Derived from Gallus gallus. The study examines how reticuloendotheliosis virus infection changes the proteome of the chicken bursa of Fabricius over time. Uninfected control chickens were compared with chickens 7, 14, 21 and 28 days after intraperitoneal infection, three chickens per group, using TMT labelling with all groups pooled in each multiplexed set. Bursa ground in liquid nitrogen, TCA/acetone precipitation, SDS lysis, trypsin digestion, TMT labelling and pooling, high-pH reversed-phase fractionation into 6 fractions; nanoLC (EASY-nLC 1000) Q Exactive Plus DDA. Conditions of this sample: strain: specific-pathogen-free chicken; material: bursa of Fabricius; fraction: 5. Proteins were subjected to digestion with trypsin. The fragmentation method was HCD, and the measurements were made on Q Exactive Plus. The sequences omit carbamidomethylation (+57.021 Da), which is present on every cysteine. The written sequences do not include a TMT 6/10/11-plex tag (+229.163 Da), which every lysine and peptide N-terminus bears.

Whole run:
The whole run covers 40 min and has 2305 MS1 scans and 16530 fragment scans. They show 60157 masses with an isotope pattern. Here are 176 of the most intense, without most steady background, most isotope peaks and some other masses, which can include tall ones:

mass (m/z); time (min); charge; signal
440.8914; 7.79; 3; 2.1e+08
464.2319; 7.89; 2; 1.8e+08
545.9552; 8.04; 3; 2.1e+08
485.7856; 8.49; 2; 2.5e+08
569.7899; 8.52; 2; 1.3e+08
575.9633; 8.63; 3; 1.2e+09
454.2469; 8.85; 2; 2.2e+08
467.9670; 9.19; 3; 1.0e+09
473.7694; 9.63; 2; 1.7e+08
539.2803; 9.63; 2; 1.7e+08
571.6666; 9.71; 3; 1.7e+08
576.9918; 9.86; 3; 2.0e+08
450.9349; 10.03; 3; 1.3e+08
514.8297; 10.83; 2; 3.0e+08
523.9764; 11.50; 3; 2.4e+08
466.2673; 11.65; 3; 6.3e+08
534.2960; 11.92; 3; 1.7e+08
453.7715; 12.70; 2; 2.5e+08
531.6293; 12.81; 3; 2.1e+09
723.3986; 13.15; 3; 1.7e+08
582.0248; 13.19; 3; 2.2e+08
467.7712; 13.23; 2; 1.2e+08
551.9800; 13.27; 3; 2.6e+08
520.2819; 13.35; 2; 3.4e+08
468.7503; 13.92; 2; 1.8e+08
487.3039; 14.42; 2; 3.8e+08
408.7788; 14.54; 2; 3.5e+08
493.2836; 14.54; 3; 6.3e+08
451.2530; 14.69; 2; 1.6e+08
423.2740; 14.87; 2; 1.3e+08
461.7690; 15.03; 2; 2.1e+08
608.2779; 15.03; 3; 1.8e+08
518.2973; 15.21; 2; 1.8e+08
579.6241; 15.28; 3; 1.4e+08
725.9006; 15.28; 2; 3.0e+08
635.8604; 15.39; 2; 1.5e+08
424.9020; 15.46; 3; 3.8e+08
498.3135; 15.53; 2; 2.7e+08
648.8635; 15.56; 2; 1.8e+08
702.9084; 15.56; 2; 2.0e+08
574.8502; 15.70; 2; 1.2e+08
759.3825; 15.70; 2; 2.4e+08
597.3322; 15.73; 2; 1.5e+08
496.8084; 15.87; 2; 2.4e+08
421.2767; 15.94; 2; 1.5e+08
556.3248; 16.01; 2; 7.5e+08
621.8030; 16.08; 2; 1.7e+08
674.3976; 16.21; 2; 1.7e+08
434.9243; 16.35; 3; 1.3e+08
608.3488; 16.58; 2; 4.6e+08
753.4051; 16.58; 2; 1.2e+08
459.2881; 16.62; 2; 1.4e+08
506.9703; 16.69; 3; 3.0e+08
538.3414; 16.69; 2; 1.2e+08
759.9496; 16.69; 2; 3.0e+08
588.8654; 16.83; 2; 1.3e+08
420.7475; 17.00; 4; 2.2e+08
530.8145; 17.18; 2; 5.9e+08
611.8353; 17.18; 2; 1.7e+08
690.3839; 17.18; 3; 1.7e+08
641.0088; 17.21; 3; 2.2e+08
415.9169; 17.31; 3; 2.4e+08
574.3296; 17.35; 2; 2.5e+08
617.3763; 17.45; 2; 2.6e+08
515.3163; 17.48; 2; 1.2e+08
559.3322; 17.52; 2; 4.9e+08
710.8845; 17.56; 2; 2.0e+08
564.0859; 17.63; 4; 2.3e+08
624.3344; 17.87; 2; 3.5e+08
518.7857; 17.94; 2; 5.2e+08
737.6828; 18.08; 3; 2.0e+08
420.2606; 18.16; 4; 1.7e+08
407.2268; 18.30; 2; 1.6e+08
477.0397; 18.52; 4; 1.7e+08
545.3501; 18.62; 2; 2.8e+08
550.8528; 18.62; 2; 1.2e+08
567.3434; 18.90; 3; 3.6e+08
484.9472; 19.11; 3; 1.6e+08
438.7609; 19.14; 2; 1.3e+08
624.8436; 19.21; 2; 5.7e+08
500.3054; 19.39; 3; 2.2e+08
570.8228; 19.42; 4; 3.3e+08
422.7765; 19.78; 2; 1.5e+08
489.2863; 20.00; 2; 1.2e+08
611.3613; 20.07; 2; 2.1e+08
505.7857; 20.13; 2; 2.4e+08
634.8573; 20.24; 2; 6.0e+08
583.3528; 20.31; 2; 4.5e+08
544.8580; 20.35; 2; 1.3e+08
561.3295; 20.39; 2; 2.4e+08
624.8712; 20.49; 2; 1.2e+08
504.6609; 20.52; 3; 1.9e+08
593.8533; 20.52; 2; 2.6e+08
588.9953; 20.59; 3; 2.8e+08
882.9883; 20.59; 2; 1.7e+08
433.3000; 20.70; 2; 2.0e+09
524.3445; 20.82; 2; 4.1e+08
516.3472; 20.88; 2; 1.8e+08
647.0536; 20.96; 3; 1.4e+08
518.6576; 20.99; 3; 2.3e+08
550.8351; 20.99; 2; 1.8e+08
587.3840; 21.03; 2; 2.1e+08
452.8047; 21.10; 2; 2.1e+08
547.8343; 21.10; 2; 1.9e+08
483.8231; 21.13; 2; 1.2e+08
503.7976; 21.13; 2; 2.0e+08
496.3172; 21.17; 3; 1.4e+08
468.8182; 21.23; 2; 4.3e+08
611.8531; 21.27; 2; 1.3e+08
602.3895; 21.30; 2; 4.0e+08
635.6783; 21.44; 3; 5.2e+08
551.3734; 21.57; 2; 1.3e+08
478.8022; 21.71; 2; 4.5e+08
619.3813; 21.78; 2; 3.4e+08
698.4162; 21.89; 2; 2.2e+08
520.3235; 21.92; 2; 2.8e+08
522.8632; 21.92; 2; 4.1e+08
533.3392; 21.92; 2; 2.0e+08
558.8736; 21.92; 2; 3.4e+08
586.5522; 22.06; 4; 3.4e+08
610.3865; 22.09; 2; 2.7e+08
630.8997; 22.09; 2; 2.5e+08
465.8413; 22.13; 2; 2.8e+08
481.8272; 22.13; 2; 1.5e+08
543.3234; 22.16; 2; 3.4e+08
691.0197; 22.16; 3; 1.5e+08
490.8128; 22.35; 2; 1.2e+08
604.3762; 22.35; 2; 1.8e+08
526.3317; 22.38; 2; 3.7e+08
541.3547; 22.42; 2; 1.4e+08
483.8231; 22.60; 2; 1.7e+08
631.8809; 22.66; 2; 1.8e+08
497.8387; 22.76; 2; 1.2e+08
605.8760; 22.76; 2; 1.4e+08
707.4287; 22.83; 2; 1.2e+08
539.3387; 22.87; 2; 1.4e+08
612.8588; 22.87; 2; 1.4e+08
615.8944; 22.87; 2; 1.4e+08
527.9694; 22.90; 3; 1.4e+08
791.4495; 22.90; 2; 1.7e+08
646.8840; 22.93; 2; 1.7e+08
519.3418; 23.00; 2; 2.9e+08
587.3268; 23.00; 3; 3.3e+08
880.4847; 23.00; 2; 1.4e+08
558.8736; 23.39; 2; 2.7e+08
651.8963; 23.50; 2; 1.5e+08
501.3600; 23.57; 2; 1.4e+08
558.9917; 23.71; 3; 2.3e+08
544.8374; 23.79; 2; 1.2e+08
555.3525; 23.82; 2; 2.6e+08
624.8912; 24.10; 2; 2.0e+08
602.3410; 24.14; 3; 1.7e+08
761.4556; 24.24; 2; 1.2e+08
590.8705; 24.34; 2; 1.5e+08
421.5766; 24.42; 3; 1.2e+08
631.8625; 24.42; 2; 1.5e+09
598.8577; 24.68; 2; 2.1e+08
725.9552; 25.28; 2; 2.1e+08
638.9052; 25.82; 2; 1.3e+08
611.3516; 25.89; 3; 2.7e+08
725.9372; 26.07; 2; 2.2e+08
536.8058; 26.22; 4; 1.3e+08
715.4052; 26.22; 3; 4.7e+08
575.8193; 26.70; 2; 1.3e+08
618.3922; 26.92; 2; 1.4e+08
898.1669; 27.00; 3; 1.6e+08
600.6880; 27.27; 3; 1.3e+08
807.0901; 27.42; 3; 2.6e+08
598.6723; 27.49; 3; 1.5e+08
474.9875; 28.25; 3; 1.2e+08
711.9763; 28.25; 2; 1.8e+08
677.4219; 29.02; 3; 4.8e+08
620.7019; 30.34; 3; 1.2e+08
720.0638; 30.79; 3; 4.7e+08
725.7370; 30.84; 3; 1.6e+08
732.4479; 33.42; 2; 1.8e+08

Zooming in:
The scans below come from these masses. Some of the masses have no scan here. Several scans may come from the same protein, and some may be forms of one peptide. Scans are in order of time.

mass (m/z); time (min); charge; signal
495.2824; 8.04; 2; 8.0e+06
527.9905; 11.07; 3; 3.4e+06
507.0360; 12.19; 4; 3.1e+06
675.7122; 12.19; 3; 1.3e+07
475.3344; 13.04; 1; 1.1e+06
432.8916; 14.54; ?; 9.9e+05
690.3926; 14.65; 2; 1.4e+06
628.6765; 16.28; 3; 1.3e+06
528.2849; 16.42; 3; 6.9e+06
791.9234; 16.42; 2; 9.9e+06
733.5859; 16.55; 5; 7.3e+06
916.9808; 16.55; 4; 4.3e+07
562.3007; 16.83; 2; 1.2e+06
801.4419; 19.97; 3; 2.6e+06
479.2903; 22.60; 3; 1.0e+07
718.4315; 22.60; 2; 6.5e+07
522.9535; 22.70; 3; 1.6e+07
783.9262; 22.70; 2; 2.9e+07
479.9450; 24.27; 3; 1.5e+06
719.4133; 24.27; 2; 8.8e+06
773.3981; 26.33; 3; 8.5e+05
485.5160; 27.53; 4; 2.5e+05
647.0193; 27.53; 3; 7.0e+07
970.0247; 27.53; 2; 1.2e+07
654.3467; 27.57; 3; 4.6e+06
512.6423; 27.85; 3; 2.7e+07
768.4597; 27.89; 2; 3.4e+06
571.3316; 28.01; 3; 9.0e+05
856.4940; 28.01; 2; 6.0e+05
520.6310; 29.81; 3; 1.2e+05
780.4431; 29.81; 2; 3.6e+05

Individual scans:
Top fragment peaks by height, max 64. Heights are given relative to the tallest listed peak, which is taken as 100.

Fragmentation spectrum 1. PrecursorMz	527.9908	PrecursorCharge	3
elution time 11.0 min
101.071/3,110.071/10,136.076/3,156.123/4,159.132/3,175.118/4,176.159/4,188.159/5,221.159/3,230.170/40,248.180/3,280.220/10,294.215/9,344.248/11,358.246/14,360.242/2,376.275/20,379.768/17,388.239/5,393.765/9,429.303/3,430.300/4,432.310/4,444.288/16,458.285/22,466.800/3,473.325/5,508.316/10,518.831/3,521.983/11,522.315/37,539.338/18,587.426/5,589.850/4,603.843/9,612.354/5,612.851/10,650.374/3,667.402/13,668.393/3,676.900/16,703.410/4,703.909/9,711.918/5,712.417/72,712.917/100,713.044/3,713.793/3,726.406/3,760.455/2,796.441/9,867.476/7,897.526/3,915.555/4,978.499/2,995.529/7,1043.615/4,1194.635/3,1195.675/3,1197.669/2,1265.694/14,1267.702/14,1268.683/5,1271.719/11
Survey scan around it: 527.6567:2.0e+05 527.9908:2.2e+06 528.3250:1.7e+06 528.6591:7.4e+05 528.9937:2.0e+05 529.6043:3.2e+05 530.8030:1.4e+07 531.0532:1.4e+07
Peak annotations: intact tag = 230.170 | b5++ = 522.315 | b4++ = 458.285 | y1 = 376.275 | y2 = 539.338 | b2++ = 358.246 | y3 = 667.402 | prec-H2O+++ = 521.983 | b3++ = 393.765 | b6++ = 603.843 | y4 = 796.441 | b1++ = 294.215 | y5 = 867.476 | y6 = 995.529 | b1 = 587.426 | b5 = 1043.615 | b4 = 915.555 | y3-NH3 = 650.374 | immonium Q = 101.071 | immonium Y = 136.076 | y6-NH3 = 978.499
ID: KQAEQYK
Match confidence: firm
Protein: Myosin-11 (MYH11, P10587)

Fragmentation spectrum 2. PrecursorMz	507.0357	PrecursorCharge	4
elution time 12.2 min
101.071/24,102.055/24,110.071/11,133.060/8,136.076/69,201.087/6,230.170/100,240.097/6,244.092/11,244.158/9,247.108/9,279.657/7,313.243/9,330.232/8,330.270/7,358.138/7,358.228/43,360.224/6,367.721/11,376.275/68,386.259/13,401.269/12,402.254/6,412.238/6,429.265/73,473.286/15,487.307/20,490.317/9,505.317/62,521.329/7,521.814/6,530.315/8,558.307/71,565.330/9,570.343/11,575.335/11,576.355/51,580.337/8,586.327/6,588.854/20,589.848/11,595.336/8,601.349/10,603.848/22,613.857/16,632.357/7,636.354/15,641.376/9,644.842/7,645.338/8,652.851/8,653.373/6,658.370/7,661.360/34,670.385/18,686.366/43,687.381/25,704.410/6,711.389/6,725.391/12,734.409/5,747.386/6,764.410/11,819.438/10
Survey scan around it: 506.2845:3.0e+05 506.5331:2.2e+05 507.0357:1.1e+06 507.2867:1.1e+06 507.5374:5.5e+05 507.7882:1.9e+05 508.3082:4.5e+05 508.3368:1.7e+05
Peak annotations: intact tag = 230.170 | b2 = 429.265 | b3 = 558.307 | immonium Y = 136.076 | y1 = 376.275 | y2 = 505.317 | y3 = 576.355 | b4 = 686.366 | b1 = 358.228 | b7++ = 661.360 | y4-NH3 = 687.381 | immonium E = 102.055 | immonium Q = 101.071 | b6++ = 603.848 | y2-H2O = 487.307 | y6++ = 588.854 | y7++ = 670.385 | YKD internal = 636.354 | b8++ = 725.391 | a2 = 401.269 | QYKD internal = 764.410 | DQ internal = 244.092 | y5 = 819.438 | KDQ internal = 601.349 | y2-H2O++ = 244.158 | a1 = 330.232 | y6-NH3++ = 580.337 | b6-NH3++ = 595.336 | b7-NH3++ = 652.851 | a3 = 530.315 | YK internal = 521.329 | a4 = 658.370 | y4 = 704.410 | b2-NH3 = 412.238 | AE internal = 201.087 | y8++ = 734.409
ID: QAEQYKDQAEK
Match confidence: firm
Protein: Myosin-11 (MYH11, P10587)

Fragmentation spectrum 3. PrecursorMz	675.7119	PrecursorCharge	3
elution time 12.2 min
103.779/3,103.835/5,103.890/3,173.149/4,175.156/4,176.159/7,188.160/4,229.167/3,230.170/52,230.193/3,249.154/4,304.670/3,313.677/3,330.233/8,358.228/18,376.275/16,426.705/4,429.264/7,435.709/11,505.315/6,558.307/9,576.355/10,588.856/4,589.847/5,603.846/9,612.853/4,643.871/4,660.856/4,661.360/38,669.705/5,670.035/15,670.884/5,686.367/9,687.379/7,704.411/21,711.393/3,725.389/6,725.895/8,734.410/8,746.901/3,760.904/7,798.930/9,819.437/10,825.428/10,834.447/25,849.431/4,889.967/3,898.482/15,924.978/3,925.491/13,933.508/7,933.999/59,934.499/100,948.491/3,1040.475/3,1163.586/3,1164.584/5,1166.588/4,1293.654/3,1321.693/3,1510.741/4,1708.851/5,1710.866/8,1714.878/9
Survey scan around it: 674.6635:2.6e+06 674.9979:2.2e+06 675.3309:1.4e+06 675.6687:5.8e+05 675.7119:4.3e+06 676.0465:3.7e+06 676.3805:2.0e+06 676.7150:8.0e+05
Same neutral mass as scan 2, at another charge and at about the same time. The peaks in common include scan 2's b8++, y1, y2, y3, y4, y5, y6++ and y8++.
Peak annotations: intact tag = 230.170 | b7++ = 661.360 | y10++ = 834.447 | y4 = 704.411 | b1 = 358.228 | y1 = 376.275 | prec-NH3+++ = 670.035 | b10++ = 825.428 | y3 = 576.355 | y5 = 819.437 | b3 = 558.307 | y9++ = 798.930 | b6++ = 603.846 | b4 = 686.367 | y8-NH3++ = 725.895 | y8++ = 734.410 | a1 = 330.233 | b2 = 429.264 | b9++ = 760.904 | y4-NH3 = 687.379 | b8++ = 725.389 | y2 = 505.315 | prec-H2O+++ = 669.705 | y6++ = 588.856 | b5 = 849.431 | b7 = 1321.693
ID: QAEQYKDQAEK
Match confidence: firm
Protein: Myosin-11 (MYH11, P10587)

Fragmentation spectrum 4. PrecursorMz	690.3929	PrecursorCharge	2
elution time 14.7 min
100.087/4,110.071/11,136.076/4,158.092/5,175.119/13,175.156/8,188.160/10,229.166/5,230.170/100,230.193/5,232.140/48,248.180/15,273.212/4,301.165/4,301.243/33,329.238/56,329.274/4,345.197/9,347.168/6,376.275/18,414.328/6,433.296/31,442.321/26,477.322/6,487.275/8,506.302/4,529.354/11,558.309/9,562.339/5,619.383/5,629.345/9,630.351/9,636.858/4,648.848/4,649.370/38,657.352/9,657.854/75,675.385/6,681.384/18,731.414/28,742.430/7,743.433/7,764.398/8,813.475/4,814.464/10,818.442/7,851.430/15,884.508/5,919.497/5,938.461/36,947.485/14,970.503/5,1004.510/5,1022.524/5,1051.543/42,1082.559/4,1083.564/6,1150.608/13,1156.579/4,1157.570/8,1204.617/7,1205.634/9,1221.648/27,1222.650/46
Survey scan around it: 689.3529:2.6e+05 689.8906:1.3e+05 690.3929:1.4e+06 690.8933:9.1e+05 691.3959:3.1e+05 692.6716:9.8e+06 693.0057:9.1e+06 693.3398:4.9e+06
Peak annotations: intact tag = 230.170 | b1 = 329.238 | y8 = 1051.543 | y4 = 649.370 | y7 = 938.461 | a1 = 301.243 | y2 = 433.296 | b5 = 731.414 | b2 = 442.321 | prec-H2O++ = 681.384 | y1 = 376.275 | y6 = 851.430 | b7 = 947.485 | b3 = 529.354 | y5 = 764.398 | b6 = 818.442 | a2 = 414.328 | a7 = 919.497 | y3 = 562.339 | b8 = 1004.510
ID: VISSDSEGK
Match confidence: firm
Protein: Diphthine methyltransferase (DPH7, A0A1D5P6U5)

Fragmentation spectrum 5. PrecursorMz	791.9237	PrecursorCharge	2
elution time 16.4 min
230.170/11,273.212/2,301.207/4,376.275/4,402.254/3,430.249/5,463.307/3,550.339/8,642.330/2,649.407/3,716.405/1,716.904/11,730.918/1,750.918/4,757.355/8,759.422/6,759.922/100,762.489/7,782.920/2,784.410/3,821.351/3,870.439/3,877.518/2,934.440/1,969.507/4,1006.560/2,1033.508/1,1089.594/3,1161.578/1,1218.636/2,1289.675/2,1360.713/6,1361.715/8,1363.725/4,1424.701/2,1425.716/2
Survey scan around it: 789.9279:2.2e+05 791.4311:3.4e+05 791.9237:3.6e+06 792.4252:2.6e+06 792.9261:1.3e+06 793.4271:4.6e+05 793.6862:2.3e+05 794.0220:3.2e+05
Peak annotations: prec-CH4SO++ = 759.922 | intact tag = 230.170 | b5-CH4SO = 757.355 | y3 = 550.339 | y5 = 762.489 | b2 = 430.249 | b7-CH4SO = 969.507 | y1 = 376.275 | b1 = 301.207 | y2 = 463.307 | b6-CH4SO = 870.439 | y4 = 649.407 | a2 = 402.254 | b5 = 821.351 | y8-CH4SO = 1089.594 | prec-H2O++ = 782.920 | a1 = 273.212 | y6 = 877.518 | b4-CH4SO = 642.330 | y9-CH4SO = 1218.636 | y7 = 1006.560 | b6 = 934.440 | b7 = 1033.508
ID: AEM[+15.9949]EDLVSSK
Match confidence: firm
Protein: Myosin-11 (MYH11, P10587)

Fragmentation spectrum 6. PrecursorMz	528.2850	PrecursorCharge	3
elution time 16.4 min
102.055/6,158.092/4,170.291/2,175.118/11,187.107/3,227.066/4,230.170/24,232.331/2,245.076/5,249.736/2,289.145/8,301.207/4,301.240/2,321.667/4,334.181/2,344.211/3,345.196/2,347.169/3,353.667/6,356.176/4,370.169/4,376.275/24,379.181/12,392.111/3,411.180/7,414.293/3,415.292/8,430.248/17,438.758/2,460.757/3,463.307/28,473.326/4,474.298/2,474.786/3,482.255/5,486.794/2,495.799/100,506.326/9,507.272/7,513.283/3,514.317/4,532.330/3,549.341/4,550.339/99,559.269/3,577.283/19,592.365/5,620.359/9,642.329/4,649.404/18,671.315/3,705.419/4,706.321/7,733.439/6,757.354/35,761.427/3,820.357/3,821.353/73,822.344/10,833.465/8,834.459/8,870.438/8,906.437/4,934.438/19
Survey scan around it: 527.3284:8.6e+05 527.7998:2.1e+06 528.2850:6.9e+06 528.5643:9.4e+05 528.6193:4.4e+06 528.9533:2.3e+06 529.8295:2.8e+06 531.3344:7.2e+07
The same neutral mass as scan 5, at another charge and at about the same time. Shared peaks include that scan's b1, b2, b5, b6, y1, y2, y3 and y4.
Peak annotations: y3 = 550.339 | b5 = 821.353 | b5-CH4SO = 757.354 | y2 = 463.307 | intact tag = 230.170 | y1 = 376.275 | b3 = 577.283 | b6 = 934.438 | y4 = 649.404 | b2 = 430.248 | b6-CH4SO = 870.438 | b4 = 706.321 | immonium E = 102.055 | ED internal = 245.076 | ED-H2O internal = 227.066 | b1 = 301.207 | a6 = 906.437 | b4-CH4SO = 642.329 | b3-H2O = 559.269 | VS internal = 187.107 | y3-H2O = 532.330 | b3-CH4SO = 513.283 | M[+15.9949]ED internal = 392.111
ID: AEM[+15.9949]EDLVSSK
Match confidence: firm
Protein: Myosin-11 (MYH11, P10587)

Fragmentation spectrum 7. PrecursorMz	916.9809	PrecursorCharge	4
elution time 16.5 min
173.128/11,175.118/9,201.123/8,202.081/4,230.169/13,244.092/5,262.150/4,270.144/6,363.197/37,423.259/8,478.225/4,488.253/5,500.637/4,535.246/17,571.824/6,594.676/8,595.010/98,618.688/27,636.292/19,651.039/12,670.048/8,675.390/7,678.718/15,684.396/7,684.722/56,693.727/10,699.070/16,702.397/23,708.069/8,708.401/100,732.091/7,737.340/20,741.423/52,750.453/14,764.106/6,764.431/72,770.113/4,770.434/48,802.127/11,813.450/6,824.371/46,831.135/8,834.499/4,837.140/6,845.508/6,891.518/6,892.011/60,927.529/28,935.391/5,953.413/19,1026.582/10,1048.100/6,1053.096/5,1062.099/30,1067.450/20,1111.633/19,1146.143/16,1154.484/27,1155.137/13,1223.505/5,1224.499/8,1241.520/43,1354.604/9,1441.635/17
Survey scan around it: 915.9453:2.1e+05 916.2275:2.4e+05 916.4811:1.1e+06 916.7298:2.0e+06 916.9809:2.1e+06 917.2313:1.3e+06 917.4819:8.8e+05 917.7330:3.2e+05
Peak annotations: b14+++ = 708.401 | b10+++ = 595.010 | b10++ = 892.011 | b13+++ = 684.722 | b15+++ = 741.423 | b16+++ = 770.434 | y8 = 824.371 | y12 = 1241.520 | y3 = 363.197 | b14++ = 1062.099 | b11++ = 927.529 | b11+++ = 618.688 | y11 = 1154.484 | y7 = 737.340 | y10 = 1067.450 | b15++ = 1111.633 | y9 = 953.413 | y6 = 636.292 | y5 = 535.246 | y14 = 1441.635 | b16-H2O++ = 1146.143 | b7++ = 750.453 | b16++ = 1155.137 | intact tag = 230.169 | b12+++ = 651.039 | SL-CO internal = 173.128 | b13++ = 1026.582 | y13 = 1354.604 | y1 = 175.118 | b3++ = 423.259 | SL internal = 201.123 | y12-NH3 = 1224.499 | b6++ = 571.824 | APT internal = 270.144 | b18+++ = 837.140 | b3 = 845.508 | b14-H2O++ = 1053.096 | b2 = 488.253 | NE internal = 244.092 | y12-H2O = 1223.505 | y2 = 262.150 | b7+++ = 500.637 | SN internal = 202.081 | b9++ = 834.499 | y4 = 478.225
ID: EEKPAEKPADAPTAVSLSSNESTTGDTSR via the M+2 peak
Match confidence: firm
Protein: UV excision repair protein RAD23 (RAD23B, A0A8V0YHB6)

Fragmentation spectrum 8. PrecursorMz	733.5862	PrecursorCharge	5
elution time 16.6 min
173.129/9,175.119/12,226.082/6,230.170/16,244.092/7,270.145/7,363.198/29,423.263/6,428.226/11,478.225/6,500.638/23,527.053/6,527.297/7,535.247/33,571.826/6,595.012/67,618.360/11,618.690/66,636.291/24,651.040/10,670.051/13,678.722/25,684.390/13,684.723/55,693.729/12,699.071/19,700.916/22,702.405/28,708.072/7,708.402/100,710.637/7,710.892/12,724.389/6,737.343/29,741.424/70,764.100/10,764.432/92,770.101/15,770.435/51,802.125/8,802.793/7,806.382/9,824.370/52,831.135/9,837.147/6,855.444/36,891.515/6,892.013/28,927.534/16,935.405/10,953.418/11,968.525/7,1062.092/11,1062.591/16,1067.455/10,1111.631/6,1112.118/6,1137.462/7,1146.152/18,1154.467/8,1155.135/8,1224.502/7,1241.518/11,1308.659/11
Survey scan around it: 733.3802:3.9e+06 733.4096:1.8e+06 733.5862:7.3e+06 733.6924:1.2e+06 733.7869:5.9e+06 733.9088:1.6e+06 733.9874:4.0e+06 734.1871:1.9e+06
Peak annotations: b14+++ = 708.402 | b15+++ = 741.424 | b10+++ = 595.012 | b11+++ = 618.690 | b13+++ = 684.723 | y8 = 824.370 | b16+++ = 770.435 | y5 = 535.247 | y7 = 737.343 | y3 = 363.198 | b10++ = 892.013 | y6 = 636.291 | b7+++ = 500.638 | b16-H2O++ = 1146.152 | b11++ = 927.534 | intact tag = 230.170 | b14++ iso1 = 1062.591 | y1 = 175.119 | y12 = 1241.518 | y9 = 953.418 | b14++ = 1062.092 | b12+++ = 651.040 | y10 = 1067.455 | y9-H2O = 935.405 | y16++ = 806.382 | b16++ = 1155.135 | y11-NH3 = 1137.462 | APT internal = 270.145 | NE internal = 244.092 | y12-NH3 = 1224.502 | y4 = 478.225 | b6++ = 571.826 | b15++ = 1111.631 | b3++ = 423.263 | NE-H2O internal = 226.082 | b18+++ = 837.147
ID: EEKPAEKPADAPTAVSLSSNESTTGDTSR via the M+1 peak
Match confidence: firm
Protein: UV excision repair protein RAD23 (RAD23B, A0A8V0YHB6)

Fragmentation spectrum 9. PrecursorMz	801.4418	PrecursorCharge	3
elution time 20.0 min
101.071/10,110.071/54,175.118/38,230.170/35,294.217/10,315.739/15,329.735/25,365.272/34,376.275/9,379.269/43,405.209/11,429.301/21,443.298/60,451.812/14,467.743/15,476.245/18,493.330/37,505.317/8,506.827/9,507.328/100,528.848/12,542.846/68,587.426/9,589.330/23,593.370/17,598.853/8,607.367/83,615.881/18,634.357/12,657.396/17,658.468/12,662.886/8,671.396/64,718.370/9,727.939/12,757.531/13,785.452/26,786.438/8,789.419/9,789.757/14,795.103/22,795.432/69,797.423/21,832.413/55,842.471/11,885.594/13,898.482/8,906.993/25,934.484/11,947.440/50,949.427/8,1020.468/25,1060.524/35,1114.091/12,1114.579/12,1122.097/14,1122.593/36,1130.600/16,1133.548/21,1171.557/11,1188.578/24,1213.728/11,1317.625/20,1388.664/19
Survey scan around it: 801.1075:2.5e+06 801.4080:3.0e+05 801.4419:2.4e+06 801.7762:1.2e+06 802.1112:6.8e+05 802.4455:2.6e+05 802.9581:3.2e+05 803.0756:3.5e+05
Peak annotations: b5++ = 507.328 | b7++ = 607.367 | prec-NH3+++ = 795.432 | b6++ = 542.846 | b8++ = 671.396 | b4++ = 443.298 | y7 = 832.413 | y8 = 947.440 | b3++ = 379.269 | y1 = 175.118 | y9 = 1060.524 | intact tag = 230.170 | b10++ = 785.452 | b2++ = 329.735 | b12++ = 906.993 | y10 = 1188.578 | y5 = 589.330 | prec-H2O+++ = 795.103 | y11 = 1317.625 | y12 = 1388.664 | y4 = 476.245 | b3 = 757.531 | b4 = 885.594 | b2 = 658.468 | b9++ = 727.939 | b16++ = 1114.091 | b11++ = 842.471 | y10-NH3 = 1171.557 | y3 = 405.209 | b7 = 1213.728 | immonium Q = 101.071 | b1++ = 294.217 | b1 = 587.426 | y6 = 718.370 | b12-NH3++ = 898.482 | b8-NH3++ = 662.886 | b7-NH3++ = 598.853
ID: KAVQQAEQLN[+0.9840]NELATER via the M+1 peak
Match confidence: good
Protein: Myosin-11 (MYH11, P10587)

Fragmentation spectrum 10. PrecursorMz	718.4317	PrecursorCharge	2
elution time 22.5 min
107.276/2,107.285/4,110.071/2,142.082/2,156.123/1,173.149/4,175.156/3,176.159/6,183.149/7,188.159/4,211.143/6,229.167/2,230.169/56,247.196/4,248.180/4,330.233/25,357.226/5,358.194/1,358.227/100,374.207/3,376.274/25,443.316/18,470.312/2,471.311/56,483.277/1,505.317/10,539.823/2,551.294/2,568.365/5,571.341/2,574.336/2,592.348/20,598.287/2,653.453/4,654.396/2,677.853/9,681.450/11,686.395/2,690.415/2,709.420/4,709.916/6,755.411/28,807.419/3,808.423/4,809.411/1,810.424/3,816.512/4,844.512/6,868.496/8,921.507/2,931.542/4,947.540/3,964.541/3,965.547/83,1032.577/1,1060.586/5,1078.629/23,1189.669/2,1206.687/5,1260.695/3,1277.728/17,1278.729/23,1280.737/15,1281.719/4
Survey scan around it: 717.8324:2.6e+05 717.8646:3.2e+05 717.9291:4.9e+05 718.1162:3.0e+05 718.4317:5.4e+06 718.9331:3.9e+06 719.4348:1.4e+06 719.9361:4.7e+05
Peak annotations: b1 = 358.227 | y6 = 965.547 | b2 = 471.311 | intact tag = 230.169 | y4 = 755.411 | a1 = 330.233 | y1 = 376.274 | y7 = 1078.629 | y3 = 592.348 | a2 = 443.316 | b4 = 681.450 | y2 = 505.317 | y5 = 868.496 | LP-CO internal = 183.149 | b5 = 844.512 | LP internal = 211.143 | prec-NH3++ = 709.916 | b3 = 568.365 | b7 = 1060.586 | a4 = 653.453 | prec-H2O++ = 709.420 | b6 = 931.542 | a5 = 816.512 | y6-H2O = 947.540 | PIY internal = 374.207 | y7++ = 539.823 | y3-H2O = 574.336 | y6++ = 483.277
ID: QLPIYSEK
Match confidence: firm
Protein: Myosin-11 (MYH11, P10587)

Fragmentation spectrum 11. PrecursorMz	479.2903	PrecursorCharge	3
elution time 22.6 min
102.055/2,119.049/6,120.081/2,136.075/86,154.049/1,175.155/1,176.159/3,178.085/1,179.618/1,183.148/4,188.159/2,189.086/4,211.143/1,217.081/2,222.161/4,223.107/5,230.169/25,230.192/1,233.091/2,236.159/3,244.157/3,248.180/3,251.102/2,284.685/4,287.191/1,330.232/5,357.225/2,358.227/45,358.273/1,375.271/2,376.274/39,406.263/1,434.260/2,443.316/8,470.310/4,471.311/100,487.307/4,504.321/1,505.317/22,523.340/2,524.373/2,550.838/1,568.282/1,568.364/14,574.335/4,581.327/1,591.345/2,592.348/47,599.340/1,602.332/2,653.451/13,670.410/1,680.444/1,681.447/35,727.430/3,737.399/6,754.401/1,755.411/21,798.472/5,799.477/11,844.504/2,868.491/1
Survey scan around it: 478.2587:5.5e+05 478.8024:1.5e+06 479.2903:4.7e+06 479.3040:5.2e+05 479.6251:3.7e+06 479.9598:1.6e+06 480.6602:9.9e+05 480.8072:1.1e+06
Same neutral mass as scan 10, in a different charge state and at about the same time. Recurring here: that scan's b3, b4, b5, y1, y2, y3, y4 and y5.
Peak annotations: b2 = 471.311 | immonium Y = 136.075 | y3 = 592.348 | b1 = 358.227 | y1 = 376.274 | b4 = 681.447 | intact tag = 230.169 | y2 = 505.317 | y4 = 755.411 | b3 = 568.364 | a4 = 653.451 | a2 = 443.316 | y4-H2O = 737.399 | a1 = 330.232 | YS-CO internal = 223.107 | y2-H2O = 487.307 | y3-H2O = 574.335 | LP-CO internal = 183.148 | SE-CO internal = 189.086 | y2-H2O++ = 244.157 | immonium E = 102.055 | YS internal = 251.102 | YS-H2O internal = 233.091 | SE internal = 217.081 | b5 = 844.504 | LP internal = 211.143 | y5 = 868.491
ID: QLPIYSEK
Match confidence: firm
Protein: Myosin-11 (MYH11, P10587)

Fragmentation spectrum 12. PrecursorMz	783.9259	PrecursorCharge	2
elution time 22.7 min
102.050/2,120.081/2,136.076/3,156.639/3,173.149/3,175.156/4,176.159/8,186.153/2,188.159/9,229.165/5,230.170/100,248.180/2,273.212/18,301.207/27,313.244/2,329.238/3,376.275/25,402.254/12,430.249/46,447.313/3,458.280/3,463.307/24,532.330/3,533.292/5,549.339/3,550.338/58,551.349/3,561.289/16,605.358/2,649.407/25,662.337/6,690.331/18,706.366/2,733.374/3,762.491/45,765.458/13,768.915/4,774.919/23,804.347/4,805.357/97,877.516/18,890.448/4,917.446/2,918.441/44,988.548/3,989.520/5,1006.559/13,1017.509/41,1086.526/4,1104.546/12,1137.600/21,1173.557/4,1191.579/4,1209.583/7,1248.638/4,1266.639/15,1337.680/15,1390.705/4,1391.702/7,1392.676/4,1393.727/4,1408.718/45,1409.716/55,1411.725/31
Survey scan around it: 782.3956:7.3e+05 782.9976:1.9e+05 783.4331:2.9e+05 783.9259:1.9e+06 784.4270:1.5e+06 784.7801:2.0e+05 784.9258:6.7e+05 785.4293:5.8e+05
Against scan 5, this peptide measures about 16.00 Da lighter. The peaks in common include scan 5's b2, y1, y2, y3, y4, y5, y6 and y7. Shifted by that mass: scan 5's b5 to 805.357, b6 to 918.441, b7 to 1017.509.
Peak annotations: intact tag = 230.170 | b5 = 805.357 | y3 = 550.338 | b2 = 430.249 | y5 = 762.491 | b6 = 918.441 | b7 = 1017.509 | b1 = 301.207 | y4 = 649.407 | y1 = 376.275 | y2 = 463.307 | prec-H2O++ = 774.919 | y8 = 1137.600 | b4 = 690.331 | a1 = 273.212 | y6 = 877.516 | b3 = 561.289 | y9 = 1266.639 | y7 = 1006.559 | a2 = 402.254 | b8 = 1104.546 | a4 = 662.337 | a3 = 533.292 | a7 = 989.520 | a6 = 890.448 | b9-H2O = 1173.557 | b9 = 1191.579 | b8-H2O = 1086.526 | y9-H2O = 1248.638 | y3-H2O = 532.330 | y7-H2O = 988.548
ID: AEMEDLVSSK
Match confidence: firm
Protein: Myosin-11 (MYH11, P10587)

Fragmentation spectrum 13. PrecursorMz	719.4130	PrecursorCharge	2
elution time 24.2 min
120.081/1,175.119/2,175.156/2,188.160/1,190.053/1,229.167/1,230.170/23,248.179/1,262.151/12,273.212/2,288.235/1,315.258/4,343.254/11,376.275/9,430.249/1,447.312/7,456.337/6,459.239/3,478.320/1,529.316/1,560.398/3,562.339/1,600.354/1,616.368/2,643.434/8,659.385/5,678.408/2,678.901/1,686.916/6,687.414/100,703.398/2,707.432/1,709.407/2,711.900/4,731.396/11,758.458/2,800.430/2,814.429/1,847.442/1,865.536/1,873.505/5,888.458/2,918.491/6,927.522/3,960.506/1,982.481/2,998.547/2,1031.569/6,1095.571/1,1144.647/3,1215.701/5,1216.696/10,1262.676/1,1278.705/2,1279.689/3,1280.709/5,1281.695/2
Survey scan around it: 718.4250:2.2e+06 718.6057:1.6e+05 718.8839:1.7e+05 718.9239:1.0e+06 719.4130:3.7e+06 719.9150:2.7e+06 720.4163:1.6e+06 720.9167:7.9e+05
Peak annotations: prec-CH4SO++ = 687.414 | intact tag = 230.170 | b4 = 731.396 | b1 = 343.254 | y1 = 376.275 | y4-CH4SO = 643.434 | y2 = 447.312 | y7-CH4SO = 1031.569 | b2 = 456.337 | y6-CH4SO = 918.491 | a1 = 315.258 | y3 = 560.398 | b6-CH4SO = 927.522 | y5-CH4SO = 758.458 | b7-CH4SO = 998.547 | a4 = 703.398 | b3 = 616.368 | y6 = 982.481 | y4 = 707.432 | b5-CH4SO = 814.429 | y7 = 1095.571
ID: LLCDM[+15.9949]IAK
Match confidence: firm
Protein: Macrophage migration inhibitory factor (MIF, Q02960)

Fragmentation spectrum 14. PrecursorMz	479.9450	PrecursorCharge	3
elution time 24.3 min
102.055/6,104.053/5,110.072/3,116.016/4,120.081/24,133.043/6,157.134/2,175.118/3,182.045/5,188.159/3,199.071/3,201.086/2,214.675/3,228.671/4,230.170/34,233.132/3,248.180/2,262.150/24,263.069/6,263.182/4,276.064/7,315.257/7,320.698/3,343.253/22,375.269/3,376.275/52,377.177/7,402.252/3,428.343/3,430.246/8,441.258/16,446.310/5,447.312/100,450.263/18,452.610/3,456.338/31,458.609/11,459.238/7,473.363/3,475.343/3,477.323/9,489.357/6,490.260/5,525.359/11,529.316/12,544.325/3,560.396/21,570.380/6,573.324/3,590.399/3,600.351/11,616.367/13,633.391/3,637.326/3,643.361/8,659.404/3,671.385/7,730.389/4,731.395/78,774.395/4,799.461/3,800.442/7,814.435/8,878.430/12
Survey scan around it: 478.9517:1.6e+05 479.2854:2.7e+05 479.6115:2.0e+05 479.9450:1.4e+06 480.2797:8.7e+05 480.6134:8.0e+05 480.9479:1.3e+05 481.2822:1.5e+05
The same neutral mass as scan 13, at another charge and at about the same time. Shared peaks include scan 13's b1, b2, b3, b4, y1, y2 and y3.
Peak annotations: y2 = 447.312 | b4 = 731.395 | y1 = 376.275 | intact tag = 230.170 | b2 = 456.338 | b1 = 343.253 | y3 = 560.396 | b3 = 616.367 | b5 = 878.430 | prec-CH4SO+++ = 458.609 | b5-CH4SO = 814.435 | a1 = 315.257 | CD internal = 276.064 | immonium C(cam) = 133.043 | DM[+15.9949] internal = 263.069 | immonium M = 104.053 | a2 = 428.343
ID: LLCDM[+15.9949]IAK
Match confidence: firm
Protein: Macrophage migration inhibitory factor (MIF, Q02960)

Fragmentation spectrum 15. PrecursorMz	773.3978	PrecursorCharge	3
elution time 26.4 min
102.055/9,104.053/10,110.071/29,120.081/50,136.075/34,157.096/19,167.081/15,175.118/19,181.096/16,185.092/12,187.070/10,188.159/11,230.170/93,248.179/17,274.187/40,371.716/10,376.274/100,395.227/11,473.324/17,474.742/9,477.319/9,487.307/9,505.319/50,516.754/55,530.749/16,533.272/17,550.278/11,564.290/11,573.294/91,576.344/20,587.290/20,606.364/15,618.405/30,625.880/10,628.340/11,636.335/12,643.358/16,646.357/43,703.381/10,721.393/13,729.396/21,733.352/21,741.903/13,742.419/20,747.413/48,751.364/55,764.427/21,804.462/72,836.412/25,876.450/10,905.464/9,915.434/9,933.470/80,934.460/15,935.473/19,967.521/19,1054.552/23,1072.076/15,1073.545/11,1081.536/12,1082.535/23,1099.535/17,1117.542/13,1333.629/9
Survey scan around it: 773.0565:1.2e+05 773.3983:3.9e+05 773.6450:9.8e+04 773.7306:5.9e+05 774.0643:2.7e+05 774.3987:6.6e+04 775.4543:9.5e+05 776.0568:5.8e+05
Peak annotations: y1 = 376.274 | intact tag = 230.170 | b7 = 933.470 | y5 = 804.462 | y2 = 505.319 | immonium F = 120.081 | b5 = 747.413 | b4 = 646.357 | immonium Y = 136.075 | y3 = 618.405 | y7 = 1054.552 | b5-H2O = 729.396 | PS-CO internal = 157.096 | y6 = 967.521 | b3 = 533.272 | b9-H2O = 1099.535 | PS-H2O internal = 167.081 | b9 = 1117.542 | PS internal = 185.092 | b4-H2O = 628.340 | b6 = 876.450 | Q[+0.9840]G internal = 187.070 | immonium E = 102.055 | y2-H2O = 487.307 | b11-H2O = 1333.629
ID: DTSITQ[+0.9840]GPSFSYGELEK
Match confidence: firm
Protein: Myosin-11 (MYH11, P10587)

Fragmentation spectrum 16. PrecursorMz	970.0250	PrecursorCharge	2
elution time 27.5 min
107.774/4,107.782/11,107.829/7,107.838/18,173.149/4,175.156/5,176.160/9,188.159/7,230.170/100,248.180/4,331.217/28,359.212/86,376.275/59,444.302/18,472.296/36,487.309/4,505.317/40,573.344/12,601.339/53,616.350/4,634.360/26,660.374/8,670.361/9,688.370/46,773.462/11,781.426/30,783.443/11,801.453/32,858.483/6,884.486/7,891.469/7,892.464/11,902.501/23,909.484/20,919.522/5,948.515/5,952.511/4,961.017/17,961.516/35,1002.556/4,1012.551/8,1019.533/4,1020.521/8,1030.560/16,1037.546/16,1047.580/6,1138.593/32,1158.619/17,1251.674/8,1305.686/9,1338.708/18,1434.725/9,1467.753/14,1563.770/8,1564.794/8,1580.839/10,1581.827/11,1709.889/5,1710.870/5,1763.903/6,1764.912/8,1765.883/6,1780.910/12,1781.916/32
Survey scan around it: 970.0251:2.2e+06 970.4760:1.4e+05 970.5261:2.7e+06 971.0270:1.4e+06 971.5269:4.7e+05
Peak annotations: intact tag = 230.170 | b1 = 359.212 | y1 = 376.275 | b3 = 601.339 | b4 = 688.370 | y2 = 505.317 | b2 = 472.296 | prec-NH3++ = 961.516 | b5 = 801.453 | y7 = 1138.593 | y4 = 781.426 | a1 = 331.217 | y3 = 634.360 | b6 = 902.501 | y5 = 909.484 | a2 = 444.302 | y9 = 1338.708 | b8 = 1158.619 | prec-H2O++ = 961.017 | b7 = 1030.560 | y6 = 1037.546 | y10 = 1467.753 | a3 = 573.344 | a5 = 773.462 | y5-NH3 = 892.464 | b5-H2O = 783.443 | y11 = 1580.839 | b10 = 1434.725 | b4-H2O = 670.361 | b9 = 1305.686 | b11 = 1563.770 | y8 = 1251.674 | b7-H2O = 1012.551 | y6-NH3 = 1020.521 | a4 = 660.374 | b6-H2O = 884.486 | y5-H2O = 891.469 | y3-H2O = 616.350 | y6-H2O = 1019.533 | y2-H2O = 487.309
ID: EIESLTQQFEEK
Match confidence: firm
Protein: Myosin-11 (MYH11, P10587)

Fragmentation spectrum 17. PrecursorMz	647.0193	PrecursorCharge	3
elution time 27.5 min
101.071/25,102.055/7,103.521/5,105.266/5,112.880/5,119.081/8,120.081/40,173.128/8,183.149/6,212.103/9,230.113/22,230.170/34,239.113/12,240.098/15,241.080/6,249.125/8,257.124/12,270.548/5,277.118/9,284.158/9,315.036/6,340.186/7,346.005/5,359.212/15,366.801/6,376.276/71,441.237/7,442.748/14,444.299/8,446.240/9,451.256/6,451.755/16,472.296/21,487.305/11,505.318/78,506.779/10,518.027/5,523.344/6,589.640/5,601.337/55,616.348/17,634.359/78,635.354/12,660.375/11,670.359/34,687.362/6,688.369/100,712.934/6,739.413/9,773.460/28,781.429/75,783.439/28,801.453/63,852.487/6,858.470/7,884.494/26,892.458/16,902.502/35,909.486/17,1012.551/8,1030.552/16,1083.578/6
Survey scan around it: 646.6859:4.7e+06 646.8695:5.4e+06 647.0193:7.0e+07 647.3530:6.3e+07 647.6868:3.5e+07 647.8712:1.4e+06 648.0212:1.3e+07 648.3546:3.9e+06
The same neutral mass as scan 16, in a different charge state and at about the same time. Shared peaks include scan 16's b5, b6, b7, y1, y2, y3, y4 and y5.
Peak annotations: b4 = 688.369 | y3 = 634.359 | y2 = 505.318 | y4 = 781.429 | y1 = 376.276 | b5 = 801.453 | b3 = 601.337 | immonium F = 120.081 | b6 = 902.502 | intact tag = 230.170 | b4-H2O = 670.359 | b5-H2O = 783.439 | a5 = 773.460 | b6-H2O = 884.494 | immonium Q = 101.071 | TQ internal = 230.113 | b2 = 472.296 | y5 = 909.486 | y3-H2O = 616.348 | y5-NH3 = 892.458 | b7 = 1030.552 | b1 = 359.212 | QQ internal = 257.124 | y2-H2O = 487.305 | a4 = 660.375 | y5-H2O++ = 446.240 | TQ-H2O internal = 212.103 | FE internal = 277.118 | FE-CO internal = 249.125 | b7-H2O = 1012.551 | a2 = 444.299 | immonium E = 102.055
ID: EIESLTQQFEEK
Match confidence: firm
Protein: Myosin-11 (MYH11, P10587)

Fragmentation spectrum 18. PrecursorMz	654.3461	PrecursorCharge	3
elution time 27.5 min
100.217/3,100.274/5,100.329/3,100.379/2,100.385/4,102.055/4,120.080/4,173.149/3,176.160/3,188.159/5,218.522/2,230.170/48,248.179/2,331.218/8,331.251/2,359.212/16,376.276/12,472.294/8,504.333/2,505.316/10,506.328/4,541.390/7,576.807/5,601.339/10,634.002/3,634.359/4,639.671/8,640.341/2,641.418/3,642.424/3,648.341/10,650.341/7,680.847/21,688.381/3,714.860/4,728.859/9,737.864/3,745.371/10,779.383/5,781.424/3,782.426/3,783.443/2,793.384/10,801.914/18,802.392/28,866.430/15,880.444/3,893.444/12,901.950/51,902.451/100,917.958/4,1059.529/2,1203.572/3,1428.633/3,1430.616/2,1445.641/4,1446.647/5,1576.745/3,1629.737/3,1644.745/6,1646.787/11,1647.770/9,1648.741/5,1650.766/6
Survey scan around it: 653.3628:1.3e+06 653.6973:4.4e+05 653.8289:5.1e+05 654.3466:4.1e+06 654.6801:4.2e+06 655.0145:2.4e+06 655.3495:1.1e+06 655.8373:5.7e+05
Peak annotations: no ion series assigned
ID: unidentified

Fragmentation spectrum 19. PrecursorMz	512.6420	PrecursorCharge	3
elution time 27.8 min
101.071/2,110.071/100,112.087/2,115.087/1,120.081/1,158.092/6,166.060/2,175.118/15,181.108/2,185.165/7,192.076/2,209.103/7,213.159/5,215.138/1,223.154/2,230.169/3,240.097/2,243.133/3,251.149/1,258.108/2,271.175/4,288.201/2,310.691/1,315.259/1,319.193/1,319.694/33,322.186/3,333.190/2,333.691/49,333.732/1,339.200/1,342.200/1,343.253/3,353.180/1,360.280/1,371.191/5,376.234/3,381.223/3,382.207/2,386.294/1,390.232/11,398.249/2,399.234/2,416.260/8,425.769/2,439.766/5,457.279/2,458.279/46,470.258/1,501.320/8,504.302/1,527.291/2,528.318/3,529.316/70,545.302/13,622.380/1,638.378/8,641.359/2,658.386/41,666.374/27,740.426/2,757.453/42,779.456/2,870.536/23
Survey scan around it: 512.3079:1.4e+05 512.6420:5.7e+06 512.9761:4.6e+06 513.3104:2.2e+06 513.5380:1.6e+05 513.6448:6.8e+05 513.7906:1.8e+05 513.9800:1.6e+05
Peak annotations: immonium H = 110.071 | b3 = 529.316 | b4++ = 333.691 | b2 = 458.279 | y6 = 757.453 | y5 = 658.386 | b4 = 666.374 | y7 = 870.536 | y1 = 175.118 | y4 = 545.302 | b5++ = 390.232 | y3 = 416.260 | a3 = 501.320 | a4 = 638.378 | LV-CO internal = 185.165 | AH internal = 209.103 | y1-NH3 = 158.092 | b6++ = 439.766 | LEQ internal = 371.191 | LV internal = 213.159 | y2-NH3 = 271.175 | b1 = 343.253 | intact tag = 230.169 | AHL internal = 322.186 | LE internal = 243.133 | b5-H2O++ = 381.223 | EQ internal = 258.108 | EQ-H2O internal = 240.097 | AH-CO internal = 181.108 | b5 = 779.456 | y2 = 288.201 | y6-NH3 = 740.426 | y3-NH3 = 399.234 | immonium R-NH3 = 112.087 | y4-H2O = 527.291 | HL-CO internal = 223.154 | immonium Q = 101.071 | y5-NH3 = 641.359 | y3-H2O = 398.249 | a1 = 315.259 | VLEQ internal = 470.258 | VLE internal = 342.200 | LE-CO internal = 215.138 | y8++ = 504.302 | HL internal = 251.149 | LEQ-H2O internal = 353.180
ID: LDAHLVLEQLR
Match confidence: firm
Protein: Myosin-11 (MYH11, P10587)

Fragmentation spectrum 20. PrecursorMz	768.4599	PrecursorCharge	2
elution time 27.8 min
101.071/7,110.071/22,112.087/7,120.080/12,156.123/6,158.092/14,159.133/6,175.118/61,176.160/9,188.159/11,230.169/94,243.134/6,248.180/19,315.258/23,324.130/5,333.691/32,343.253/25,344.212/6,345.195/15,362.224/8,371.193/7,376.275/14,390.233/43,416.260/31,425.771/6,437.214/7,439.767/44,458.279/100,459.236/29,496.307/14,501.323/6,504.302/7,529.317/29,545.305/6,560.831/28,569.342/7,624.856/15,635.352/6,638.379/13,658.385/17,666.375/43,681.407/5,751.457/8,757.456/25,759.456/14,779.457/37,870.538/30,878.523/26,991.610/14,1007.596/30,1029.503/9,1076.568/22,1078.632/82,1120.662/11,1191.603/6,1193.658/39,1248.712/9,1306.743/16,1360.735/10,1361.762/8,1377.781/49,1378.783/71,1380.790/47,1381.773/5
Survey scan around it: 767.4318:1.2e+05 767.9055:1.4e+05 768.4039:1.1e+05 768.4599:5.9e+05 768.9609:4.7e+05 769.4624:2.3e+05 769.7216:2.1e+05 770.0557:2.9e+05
Same neutral mass as scan 19, in a different charge state and at about the same time. Recurring here: that scan's b6++, y1, y3, y4, y5, y6, y7 and y8++.
Peak annotations: b2 = 458.279 | intact tag = 230.169 | y9 = 1078.632 | y1 = 175.118 | b6++ = 439.767 | b5++ = 390.233 | b4 = 666.375 | y10 = 1193.658 | b5 = 779.457 | y3 = 416.260 | y8 = 1007.596 | y7 = 870.538 | b3 = 529.317 | b8++ = 560.831 | b6 = 878.523 | b1 = 343.253 | y6 = 757.456 | a1 = 315.258 | immonium H = 110.071 | y5 = 658.385 | b9++ = 624.856 | b7++ = 496.307 | b7 = 991.610 | prec-H2O++ = 759.456 | y1-NH3 = 158.092 | a4 = 638.379 | b8 = 1120.662 | b9 = 1248.712 | y8++ = 504.302 | immonium R-NH3 = 112.087 | DAHL internal = 437.214 | LEQ internal = 371.193 | immonium Q = 101.071 | LE internal = 243.134 | a3 = 501.323 | y4 = 545.305 | b10++ = 681.407 | DAH internal = 324.130
ID: LDAHLVLEQLR
Match confidence: firm
Protein: Myosin-11 (MYH11, P10587)

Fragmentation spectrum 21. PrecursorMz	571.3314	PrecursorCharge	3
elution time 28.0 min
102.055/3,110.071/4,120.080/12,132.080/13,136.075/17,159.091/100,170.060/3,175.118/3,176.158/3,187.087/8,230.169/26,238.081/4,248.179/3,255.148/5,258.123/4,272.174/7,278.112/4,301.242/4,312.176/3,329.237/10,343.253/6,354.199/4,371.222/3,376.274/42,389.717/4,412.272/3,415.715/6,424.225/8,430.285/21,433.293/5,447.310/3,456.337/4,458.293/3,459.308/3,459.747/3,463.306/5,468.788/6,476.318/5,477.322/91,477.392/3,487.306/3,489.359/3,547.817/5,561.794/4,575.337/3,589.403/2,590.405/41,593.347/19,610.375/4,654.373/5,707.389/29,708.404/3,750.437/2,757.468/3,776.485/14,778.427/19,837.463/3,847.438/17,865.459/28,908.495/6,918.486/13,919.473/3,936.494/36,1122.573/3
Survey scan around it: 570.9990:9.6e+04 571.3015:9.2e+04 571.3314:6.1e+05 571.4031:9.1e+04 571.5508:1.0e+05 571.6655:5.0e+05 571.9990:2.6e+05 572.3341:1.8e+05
Peak annotations: immonium W = 159.091 | y2 = 477.322 | y1 = 376.274 | y3 = 590.405 | b7 = 936.494 | b4 = 707.389 | b6 = 865.459 | intact tag = 230.169 | b2 = 430.285 | b3 = 593.347 | b5 = 778.427 | immonium Y = 136.075 | y4 = 776.485 | b7-H2O = 918.486 | b1 = 329.237 | a7 = 908.495 | AW internal = 258.123 | YN internal = 278.112 | a1 = 301.242 | b3-H2O = 575.337 | a6 = 837.463 | b7-NH3 = 919.473 | b2-H2O = 412.272 | b8 = 1122.573 | y2-H2O = 459.308 | a5 = 750.437
ID: VTYNASAWLTK
Match confidence: firm
Protein: Myosin-11 (MYH11, P10587)

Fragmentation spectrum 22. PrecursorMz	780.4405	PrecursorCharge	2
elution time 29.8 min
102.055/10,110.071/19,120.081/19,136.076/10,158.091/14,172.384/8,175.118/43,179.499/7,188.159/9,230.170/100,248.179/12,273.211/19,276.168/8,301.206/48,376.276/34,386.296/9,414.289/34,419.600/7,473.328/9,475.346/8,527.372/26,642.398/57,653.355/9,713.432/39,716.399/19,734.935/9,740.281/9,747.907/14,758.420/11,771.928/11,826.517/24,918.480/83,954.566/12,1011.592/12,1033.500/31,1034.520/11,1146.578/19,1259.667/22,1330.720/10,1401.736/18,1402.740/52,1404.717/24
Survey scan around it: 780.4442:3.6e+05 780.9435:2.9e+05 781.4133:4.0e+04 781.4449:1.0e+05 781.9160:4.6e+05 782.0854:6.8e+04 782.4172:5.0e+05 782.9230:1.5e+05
Peak annotations: intact tag = 230.170 | y8 = 918.480 | b4 = 642.398 | b1 = 301.206 | y1 = 175.118 | b5 = 713.432 | b2 = 414.289 | y9 = 1033.500 | b3 = 527.372 | b6 = 826.517 | y11 = 1259.667 | a1 = 273.211 | y10 = 1146.578 | y1-NH3 = 158.091 | b7 = 954.566 | b8 = 1011.592 | prec-NH3++ = 771.928 | a2 = 386.296
ID: ALLDALQGCTLR
Match confidence: firm
Protein: Tyrosine-protein kinase (TYK2, A0A8V0X5W9)

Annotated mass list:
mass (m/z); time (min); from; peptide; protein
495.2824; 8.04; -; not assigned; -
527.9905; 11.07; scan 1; KQAEQYK; MYH11
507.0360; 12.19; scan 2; QAEQYKDQAEK; MYH11
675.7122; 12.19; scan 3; QAEQYKDQAEK; MYH11
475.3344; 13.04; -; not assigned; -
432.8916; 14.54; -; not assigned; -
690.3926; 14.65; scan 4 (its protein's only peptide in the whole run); VISSDSEGK; DPH7 (rests on one peptide)
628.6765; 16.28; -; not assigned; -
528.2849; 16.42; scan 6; AEM[+15.9949]EDLVSSK; MYH11
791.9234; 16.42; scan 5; AEM[+15.9949]EDLVSSK; MYH11
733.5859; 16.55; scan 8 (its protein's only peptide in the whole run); EEKPAEKPADAPTAVSLSSNESTTGDTSR via the M+1 peak; RAD23B (rests on one peptide)
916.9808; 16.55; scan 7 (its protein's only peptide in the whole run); EEKPAEKPADAPTAVSLSSNESTTGDTSR via the M+2 peak; RAD23B (rests on one peptide)
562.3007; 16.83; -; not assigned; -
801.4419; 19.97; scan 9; KAVQQAEQLN[+0.9840]NELATER via the M+1 peak; MYH11
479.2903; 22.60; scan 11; QLPIYSEK; MYH11
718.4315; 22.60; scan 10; QLPIYSEK; MYH11
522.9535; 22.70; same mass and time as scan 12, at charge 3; AEMEDLVSSK; MYH11
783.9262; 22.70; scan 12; AEMEDLVSSK; MYH11
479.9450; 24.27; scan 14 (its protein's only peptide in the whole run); LLCDM[+15.9949]IAK; MIF (rests on one peptide)
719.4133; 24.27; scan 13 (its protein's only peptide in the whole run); LLCDM[+15.9949]IAK; MIF (rests on one peptide)
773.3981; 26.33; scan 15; DTSITQ[+0.9840]GPSFSYGELEK; MYH11
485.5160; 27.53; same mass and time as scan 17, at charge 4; EIESLTQQFEEK; MYH11
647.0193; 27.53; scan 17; EIESLTQQFEEK; MYH11
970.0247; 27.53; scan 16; EIESLTQQFEEK; MYH11
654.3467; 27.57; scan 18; not assigned; -
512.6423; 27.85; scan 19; LDAHLVLEQLR; MYH11
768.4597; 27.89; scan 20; LDAHLVLEQLR; MYH11
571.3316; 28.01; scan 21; VTYNASAWLTK; MYH11
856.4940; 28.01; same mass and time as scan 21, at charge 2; VTYNASAWLTK; MYH11
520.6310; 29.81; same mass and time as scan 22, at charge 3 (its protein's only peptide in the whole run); ALLDALQGCTLR; TYK2 (rests on one peptide)
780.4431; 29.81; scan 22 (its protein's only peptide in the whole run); ALLDALQGCTLR; TYK2 (rests on one peptide)

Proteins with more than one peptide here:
- Scans 1, 2, 3, 5, 6, 9, 10, 11, 12, 15, 16, 17, 19, 20 and 21: 9 peptides of Myosin-11 (MYH11, P10587). These scans cover residues 129-136, 206-222, 590-600, 696-706, 1406-1417, 1517-1526, 1767-1783 and 1869-1880 of its 1979 residues.